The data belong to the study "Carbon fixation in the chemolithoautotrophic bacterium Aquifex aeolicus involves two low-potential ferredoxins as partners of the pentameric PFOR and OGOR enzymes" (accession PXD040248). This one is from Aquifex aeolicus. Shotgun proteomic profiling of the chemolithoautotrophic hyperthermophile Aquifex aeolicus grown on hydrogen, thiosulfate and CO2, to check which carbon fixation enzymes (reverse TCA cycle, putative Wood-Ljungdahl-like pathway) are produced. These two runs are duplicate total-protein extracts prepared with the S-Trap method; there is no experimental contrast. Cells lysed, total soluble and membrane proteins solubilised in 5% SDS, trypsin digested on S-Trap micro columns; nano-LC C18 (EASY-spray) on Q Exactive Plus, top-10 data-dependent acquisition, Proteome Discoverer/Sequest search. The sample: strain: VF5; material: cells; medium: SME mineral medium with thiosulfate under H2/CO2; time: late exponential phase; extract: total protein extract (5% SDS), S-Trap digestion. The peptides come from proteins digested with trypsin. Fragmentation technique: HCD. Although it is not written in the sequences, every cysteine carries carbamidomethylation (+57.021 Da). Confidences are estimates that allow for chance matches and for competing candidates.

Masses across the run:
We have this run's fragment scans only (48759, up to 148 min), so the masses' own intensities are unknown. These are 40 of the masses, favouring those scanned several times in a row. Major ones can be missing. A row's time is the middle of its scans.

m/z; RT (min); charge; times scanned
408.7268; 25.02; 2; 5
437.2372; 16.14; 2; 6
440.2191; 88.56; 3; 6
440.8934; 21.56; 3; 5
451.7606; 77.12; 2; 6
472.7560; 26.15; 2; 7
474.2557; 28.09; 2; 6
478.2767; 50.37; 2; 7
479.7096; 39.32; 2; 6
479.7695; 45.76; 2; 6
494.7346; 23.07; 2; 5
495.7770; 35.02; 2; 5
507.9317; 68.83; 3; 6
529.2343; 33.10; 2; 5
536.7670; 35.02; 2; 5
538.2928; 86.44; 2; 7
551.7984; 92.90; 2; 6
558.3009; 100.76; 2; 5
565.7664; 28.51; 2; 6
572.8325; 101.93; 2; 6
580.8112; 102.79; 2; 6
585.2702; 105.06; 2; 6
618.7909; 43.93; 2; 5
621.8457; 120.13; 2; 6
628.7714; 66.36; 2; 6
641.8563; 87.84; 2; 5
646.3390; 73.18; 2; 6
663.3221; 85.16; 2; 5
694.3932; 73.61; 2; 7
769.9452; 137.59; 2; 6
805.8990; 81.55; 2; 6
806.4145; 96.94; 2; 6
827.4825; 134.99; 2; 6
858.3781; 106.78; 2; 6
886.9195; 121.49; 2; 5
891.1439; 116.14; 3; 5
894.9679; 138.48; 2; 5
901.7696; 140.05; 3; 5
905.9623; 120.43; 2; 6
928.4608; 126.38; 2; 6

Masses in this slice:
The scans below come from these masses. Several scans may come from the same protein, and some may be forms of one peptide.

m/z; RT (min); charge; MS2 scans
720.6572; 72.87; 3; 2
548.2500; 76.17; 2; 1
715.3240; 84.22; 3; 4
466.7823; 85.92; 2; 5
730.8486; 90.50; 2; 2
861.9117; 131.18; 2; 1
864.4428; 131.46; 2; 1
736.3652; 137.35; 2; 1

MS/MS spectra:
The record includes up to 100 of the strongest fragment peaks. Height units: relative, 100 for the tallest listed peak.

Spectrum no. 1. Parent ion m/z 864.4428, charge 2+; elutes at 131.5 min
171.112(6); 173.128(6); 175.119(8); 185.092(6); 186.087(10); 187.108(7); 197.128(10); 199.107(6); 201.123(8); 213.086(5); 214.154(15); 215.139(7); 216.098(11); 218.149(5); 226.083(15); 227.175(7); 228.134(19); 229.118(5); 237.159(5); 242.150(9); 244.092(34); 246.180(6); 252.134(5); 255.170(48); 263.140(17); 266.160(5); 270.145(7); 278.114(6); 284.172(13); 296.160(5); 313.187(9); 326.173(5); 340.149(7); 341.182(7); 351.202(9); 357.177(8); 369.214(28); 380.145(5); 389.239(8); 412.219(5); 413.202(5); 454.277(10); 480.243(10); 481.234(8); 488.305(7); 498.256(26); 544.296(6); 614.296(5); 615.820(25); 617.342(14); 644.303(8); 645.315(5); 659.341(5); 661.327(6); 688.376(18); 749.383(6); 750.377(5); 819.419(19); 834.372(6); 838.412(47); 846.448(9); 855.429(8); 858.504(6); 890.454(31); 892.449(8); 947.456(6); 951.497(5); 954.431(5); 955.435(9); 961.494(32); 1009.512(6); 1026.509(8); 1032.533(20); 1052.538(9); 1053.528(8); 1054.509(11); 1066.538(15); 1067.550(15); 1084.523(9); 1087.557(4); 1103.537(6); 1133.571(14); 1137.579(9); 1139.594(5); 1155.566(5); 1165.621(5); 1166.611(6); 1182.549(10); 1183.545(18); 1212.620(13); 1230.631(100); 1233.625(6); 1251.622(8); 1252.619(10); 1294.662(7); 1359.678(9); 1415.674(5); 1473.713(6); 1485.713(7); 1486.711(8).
Peak labels: 214.154 (a(2)+); 1067.550 (y(10)+ 13C); 1066.538 (y(10)+); 1252.619 (y(12)+ 13C); 242.150 (b(2)+); 313.187 (b(3)+); 1137.579 (y(11)+); 846.448 (y(8)+); 644.303 (b(6)-NH3+); 1486.711 (y(14)+ 13C); 855.429 (parent-NH3++); 389.239 (y(3)+); 1251.622 (y(12)+); 1485.713 (y(14)+); 488.305 (y(4)+); 661.327 (b(6)+); 1009.512 (y(9)+); 1233.625 (y(12)-H2O+); 296.160 (b(3)-NH3+)
Ranking:
  QIAYNAGYDGSVVLEK picked at isotope +1, high, 85%

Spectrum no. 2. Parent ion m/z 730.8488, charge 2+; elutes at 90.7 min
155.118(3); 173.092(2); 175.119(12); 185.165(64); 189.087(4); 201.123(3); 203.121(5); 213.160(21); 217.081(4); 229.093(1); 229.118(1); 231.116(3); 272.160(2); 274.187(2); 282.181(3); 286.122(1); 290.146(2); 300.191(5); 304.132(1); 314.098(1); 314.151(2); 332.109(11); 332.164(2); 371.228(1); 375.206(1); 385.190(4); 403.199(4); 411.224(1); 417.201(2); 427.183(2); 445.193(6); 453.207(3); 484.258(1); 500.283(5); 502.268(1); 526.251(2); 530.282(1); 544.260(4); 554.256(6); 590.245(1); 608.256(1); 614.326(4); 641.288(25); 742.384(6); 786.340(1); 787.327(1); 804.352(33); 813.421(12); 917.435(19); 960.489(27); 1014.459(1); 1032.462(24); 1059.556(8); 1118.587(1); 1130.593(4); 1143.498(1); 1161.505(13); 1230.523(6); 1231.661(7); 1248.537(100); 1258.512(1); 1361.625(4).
Peak labels: 1248.537 (y(10)+); 185.165 (a(2)+); 804.352 (y(6)+); 641.288 (y(5)+); 1032.462 (y(8)+); 213.160 (b(2)+); 917.435 (y(7)+); 1161.505 (y(9)+); 175.119 (y(1)+); 332.109 (int(SED)); 445.193 (int(ISED)); 554.256 (y(4)+); 1230.523 (y(10)-H2O+); 300.191 (b(3)+); 217.081 (int(SE)); 544.260 (b(5)+); 1361.625 (y(11)+); 189.087 (int(ST)); 201.123 (int(IS)); 453.207 (y(3)+); 282.181 (b(3)-H2O+); 290.146 (y(2)+); 526.251 (b(5)-H2O+); 1143.498 (y(9)-H2O+); 786.340 (y(6)-H2O+); 411.224 (b(4)-H2O+); 229.118 (int(DL)); 1014.459 (y(8)-H2O+); 314.098 (int(SED-H2O)); 787.327 (y(6)-NH3+)
Ranking:
  VISEDLYSTYDR, very high, 99%
Probably co-isolated: VMTAVFAQNPEVR [z=2] - 231.116 (b(2)+); 274.187 (y(2)+); 332.164 (b(3)+); 403.199 (b(4)+); 500.283 (y(4)+); 502.268 (b(5)+); 614.326 (y(5)+); 742.384 (y(6)+); 813.421 (y(7)+); 960.489 (y(8)+); 1059.556 (y(9)+); 1130.593 (y(10)+)

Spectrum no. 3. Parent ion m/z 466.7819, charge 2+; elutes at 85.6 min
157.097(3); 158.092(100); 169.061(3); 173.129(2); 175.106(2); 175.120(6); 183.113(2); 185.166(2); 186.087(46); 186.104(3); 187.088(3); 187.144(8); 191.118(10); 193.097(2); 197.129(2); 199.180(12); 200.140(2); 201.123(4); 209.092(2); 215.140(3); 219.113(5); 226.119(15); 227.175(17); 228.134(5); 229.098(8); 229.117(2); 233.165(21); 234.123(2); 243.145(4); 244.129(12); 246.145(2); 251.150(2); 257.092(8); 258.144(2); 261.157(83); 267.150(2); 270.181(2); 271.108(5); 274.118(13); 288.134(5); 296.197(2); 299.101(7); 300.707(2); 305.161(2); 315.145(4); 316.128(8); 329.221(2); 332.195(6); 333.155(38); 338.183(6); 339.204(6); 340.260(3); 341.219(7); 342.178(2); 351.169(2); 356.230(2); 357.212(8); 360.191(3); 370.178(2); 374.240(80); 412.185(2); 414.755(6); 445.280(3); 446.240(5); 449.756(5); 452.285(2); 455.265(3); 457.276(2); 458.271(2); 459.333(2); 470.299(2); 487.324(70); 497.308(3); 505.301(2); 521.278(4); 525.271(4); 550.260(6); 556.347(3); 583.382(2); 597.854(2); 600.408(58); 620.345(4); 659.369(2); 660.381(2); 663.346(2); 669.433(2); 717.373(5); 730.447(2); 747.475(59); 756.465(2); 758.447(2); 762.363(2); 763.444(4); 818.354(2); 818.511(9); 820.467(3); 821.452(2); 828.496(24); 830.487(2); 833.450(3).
Peak labels: 158.092 (a(2)+); 261.157 (y(2)+); 374.240 (y(3)+); 487.324 (y(4)+); 747.475 (y(6)+); 600.408 (y(5)+); 186.087 (b(2)+); 333.155 (b(3)+); 227.175 (int(II)); 244.129 (y(2)-NH3+); 199.180 (int(II-CO)); 191.118 (int(AF-CO)); 818.511 (y(7)+); 357.212 (y(3)-NH3+); 316.128 (b(3)-NH3+); 341.219 (int(ILN)); 332.195 (int(AFI)); 228.134 (int(LN)); 219.113 (int(AF)); 446.240 (b(4)+); 315.145 (b(3)-H2O+); 243.145 (y(2)-H2O+); 187.088 (b(2)+ 13C); 445.280 (int(AFII)); 169.061 (b(2)-NH3+); 340.260 (int(IIL)); 458.271 (parent-NH3++); 305.161 (a(3)+); 583.382 (y(5)-NH3+); 470.299 (y(4)-NH3+); 356.230 (y(3)-H2O+); 730.447 (y(6)-NH3+); 300.707 (y(5)++); 200.140 (int(LN-CO))
Ranking:
  NAFIILNK, very high, 99%

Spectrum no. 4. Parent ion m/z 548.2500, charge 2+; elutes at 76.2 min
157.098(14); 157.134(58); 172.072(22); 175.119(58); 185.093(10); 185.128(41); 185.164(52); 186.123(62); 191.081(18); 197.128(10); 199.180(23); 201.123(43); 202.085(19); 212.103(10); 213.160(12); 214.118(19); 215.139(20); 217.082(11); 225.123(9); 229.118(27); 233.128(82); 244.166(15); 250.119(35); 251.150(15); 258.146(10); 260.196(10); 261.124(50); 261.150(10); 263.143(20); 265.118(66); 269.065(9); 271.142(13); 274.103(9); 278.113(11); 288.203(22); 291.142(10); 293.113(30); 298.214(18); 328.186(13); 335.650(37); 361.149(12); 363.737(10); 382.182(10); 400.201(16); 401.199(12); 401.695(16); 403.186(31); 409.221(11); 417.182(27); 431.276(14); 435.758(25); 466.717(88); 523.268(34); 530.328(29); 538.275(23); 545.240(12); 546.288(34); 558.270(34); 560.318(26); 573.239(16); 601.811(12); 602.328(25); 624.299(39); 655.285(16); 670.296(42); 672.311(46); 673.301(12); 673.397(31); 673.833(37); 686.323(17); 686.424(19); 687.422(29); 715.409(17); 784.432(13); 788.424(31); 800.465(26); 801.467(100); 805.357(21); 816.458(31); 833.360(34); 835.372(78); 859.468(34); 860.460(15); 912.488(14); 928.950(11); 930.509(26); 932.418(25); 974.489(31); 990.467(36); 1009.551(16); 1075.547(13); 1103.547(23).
Peak labels: 466.717 (y(8)++); 233.128 (a(2)+); 835.372 (y(7)+); 261.124 (b(2)+); 672.311 (y(6)+); 670.296 (int(PYNTGH)); 558.270 (y(5)+); 833.360 (b(7)+); 417.182 (b(7)++); 229.118 (y(4)++); 932.418 (y(8)+); 805.357 (a(7)+); 263.143 (y(2)+); 655.285 (y(6)-NH3+); 400.201 (y(3)+); 409.221 (int(TGHL))
Ranking:
  YPYNTGHLM, very high, 99%

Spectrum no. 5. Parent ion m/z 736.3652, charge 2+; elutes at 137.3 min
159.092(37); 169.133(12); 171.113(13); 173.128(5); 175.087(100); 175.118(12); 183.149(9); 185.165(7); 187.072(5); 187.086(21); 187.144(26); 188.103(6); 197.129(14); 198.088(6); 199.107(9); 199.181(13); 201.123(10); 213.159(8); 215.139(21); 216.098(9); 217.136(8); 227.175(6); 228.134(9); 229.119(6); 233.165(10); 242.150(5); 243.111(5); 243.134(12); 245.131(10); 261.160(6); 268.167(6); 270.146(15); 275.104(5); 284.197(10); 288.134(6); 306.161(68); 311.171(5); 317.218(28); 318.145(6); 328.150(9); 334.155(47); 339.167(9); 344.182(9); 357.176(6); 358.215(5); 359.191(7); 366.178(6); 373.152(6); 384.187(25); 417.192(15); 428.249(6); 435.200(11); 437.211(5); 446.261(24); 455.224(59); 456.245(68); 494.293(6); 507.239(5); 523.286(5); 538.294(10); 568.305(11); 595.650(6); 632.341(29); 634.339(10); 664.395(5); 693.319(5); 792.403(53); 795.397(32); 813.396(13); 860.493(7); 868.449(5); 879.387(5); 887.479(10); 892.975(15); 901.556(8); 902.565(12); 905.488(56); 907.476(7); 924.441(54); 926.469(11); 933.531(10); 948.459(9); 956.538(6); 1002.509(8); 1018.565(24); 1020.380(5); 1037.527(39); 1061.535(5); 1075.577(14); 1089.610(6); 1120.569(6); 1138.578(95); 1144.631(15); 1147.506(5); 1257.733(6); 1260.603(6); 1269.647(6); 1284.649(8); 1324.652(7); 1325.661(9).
Peak labels: 1138.578 (y(9)+); 306.161 (a(2)+); 924.441 (y(7)+); 334.155 (b(2)+); 1037.527 (y(8)+); 159.092 (W immonium); 795.397 (y(6)+); 632.341 (y(5)+); 317.218 (y(3)+); 446.261 (y(4)+); 417.192 (b(3)-H2O+); 435.200 (b(3)+); 344.182 (int(TIE)); 1325.661 (y(10)+ 13C); 1324.652 (y(10)+); 373.152 (int(WEG)); 1120.569 (y(9)-H2O+); 428.249 (y(4)-H2O+)
Ranking:
  FWTIEYWEGIK, very high, 99%

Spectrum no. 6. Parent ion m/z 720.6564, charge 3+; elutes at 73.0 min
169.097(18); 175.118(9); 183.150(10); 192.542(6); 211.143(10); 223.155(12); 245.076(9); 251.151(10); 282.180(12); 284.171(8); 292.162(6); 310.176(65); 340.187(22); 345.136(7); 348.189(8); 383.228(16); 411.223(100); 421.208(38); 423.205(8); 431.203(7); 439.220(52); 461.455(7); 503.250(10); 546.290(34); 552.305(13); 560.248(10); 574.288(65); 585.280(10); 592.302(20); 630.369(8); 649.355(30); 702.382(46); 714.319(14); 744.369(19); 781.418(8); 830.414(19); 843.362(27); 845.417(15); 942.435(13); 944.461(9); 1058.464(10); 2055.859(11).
Peak labels: 843.362 (b(7)+); 744.369 (y(6)+); 845.417 (y(7)+); 714.319 (b(6)+); 942.435 (b(8)+); 223.155 (a(2)+); 585.280 (b(5)+); 560.248 (y(4)+); 251.151 (b(2)+); 284.171 (y(2)+); 781.418 (y(7)-CH4SO+); 431.203 (y(3)+)
Ranking:
  HIGNYEEVDEETALEM[+15.9949]HK, very high, 99%

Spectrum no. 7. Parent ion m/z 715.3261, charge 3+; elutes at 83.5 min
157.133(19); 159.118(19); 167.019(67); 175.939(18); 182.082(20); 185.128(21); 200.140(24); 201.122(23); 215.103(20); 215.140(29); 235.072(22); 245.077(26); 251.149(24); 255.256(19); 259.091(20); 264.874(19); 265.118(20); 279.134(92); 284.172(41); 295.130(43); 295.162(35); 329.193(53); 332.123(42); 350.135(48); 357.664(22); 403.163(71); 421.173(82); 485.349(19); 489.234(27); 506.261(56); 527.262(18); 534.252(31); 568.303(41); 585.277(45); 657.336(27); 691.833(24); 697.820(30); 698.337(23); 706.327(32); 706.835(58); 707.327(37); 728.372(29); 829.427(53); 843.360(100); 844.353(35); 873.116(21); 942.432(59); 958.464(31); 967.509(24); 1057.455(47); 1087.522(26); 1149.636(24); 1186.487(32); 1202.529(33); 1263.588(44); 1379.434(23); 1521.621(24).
Compared with scan 6, the neutral mass is about 15.99 Da lighter. Shared peaks include scan 6's b(2)+, b(5)+, b(7)+, b(8)+ and y(2)+. Shifted by that mass: scan 6's y(6)+ to 728.372, y(7)+ to 829.427.
Peak labels: 843.360 (b(7)+); 942.432 (b(8)+); 829.427 (y(7)+); 1057.455 (b(9)+); 585.277 (b(5)+); 284.172 (y(2)+); 1202.529 (y(10)+); 1186.487 (b(10)+); 958.464 (y(8)+); 728.372 (y(6)+); 657.336 (y(5)+); 1087.522 (y(9)+); 251.149 (b(2)+); 357.664 (b(6)++)
Ranking:
  HIGNYEEVDEETALEMHK, very high, 99%

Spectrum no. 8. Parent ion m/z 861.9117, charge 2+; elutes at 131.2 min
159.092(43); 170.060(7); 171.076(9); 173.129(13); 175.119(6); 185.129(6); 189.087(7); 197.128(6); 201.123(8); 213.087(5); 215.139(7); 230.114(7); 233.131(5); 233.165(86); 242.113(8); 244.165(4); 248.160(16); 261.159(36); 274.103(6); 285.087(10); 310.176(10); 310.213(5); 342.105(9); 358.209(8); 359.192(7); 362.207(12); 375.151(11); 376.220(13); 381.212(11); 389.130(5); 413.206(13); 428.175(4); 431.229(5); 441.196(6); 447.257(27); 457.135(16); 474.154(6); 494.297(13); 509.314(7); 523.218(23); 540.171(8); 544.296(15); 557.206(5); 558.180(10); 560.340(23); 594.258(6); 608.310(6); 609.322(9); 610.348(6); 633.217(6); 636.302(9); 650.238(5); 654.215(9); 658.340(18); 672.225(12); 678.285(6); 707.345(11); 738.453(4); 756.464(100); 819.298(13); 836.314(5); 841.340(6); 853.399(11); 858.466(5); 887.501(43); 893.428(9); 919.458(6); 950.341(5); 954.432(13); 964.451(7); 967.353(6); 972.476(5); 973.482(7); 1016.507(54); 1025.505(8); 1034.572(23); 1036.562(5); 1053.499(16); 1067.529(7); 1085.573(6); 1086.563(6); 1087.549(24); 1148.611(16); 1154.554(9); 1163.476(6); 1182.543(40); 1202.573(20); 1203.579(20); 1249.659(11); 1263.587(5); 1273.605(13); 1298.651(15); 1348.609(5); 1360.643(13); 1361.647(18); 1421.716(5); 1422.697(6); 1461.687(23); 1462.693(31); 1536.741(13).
Peak labels: 756.464 (y(7)+); 887.501 (y(8)+); 159.092 (W immonium); 447.257 (y(4)+); 560.340 (y(5)+); 1034.572 (y(9)+); 457.135 (b(4)-NH3+); 248.160 (y(2)+); 1148.611 (y(10)+); 1536.741 (y(14)+); 819.298 (b(7)-NH3+); 376.220 (y(3)+); 672.225 (b(6)-NH3+); 1249.659 (y(11)+); 853.399 (parent-NH3++); 558.180 (b(5)-NH3+); 285.087 (b(2)-NH3+); 342.105 (b(3)-NH3+); 358.209 (y(3)-H2O+); 359.192 (y(3)-NH3+); 1163.476 (b(10)+); 967.353 (b(8)+); 274.103 (int(GDT)); 474.154 (b(4)+); 1421.716 (y(13)+); 310.213 (int(PVL)); 389.130 (int(N[+0.9840]GDT)); 836.314 (b(7)+); 557.206 (b(5)-H2O+); 950.341 (b(8)-NH3+); 738.453 (y(7)-H2O+)
Ranking:
  WN[+0.9840]GDTNFMPVLAQTK, very high, 99%

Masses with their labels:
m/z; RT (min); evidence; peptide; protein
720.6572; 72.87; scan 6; HIGNYEEVDEETALEM[+15.9949]HK; HIT domain-containing protein (O67912)
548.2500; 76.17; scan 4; YPYNTGHLM; HIT domain-containing protein (O67912)
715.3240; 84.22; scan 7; HIGNYEEVDEETALEMHK; HIT domain-containing protein (O67912)
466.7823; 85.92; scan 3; NAFIILNK; HIT domain-containing protein (O67912)
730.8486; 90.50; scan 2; VISEDLYSTYDR; HIT domain-containing protein (O67912)
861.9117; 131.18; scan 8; WN[+0.9840]GDTNFMPVLAQTK; HIT domain-containing protein (O67912)
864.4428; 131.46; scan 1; QIAYNAGYDGSVVLEK picked at isotope +1; groEL
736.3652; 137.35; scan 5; FWTIEYWEGIK; hoxZ

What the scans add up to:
- Scans 2, 3, 4, 6, 7 and 8: 5 peptides of HIT domain-containing protein (aq_2159, O67912). These scans cover residues 69-85, 91-108 and 152-178 of its 191 residues.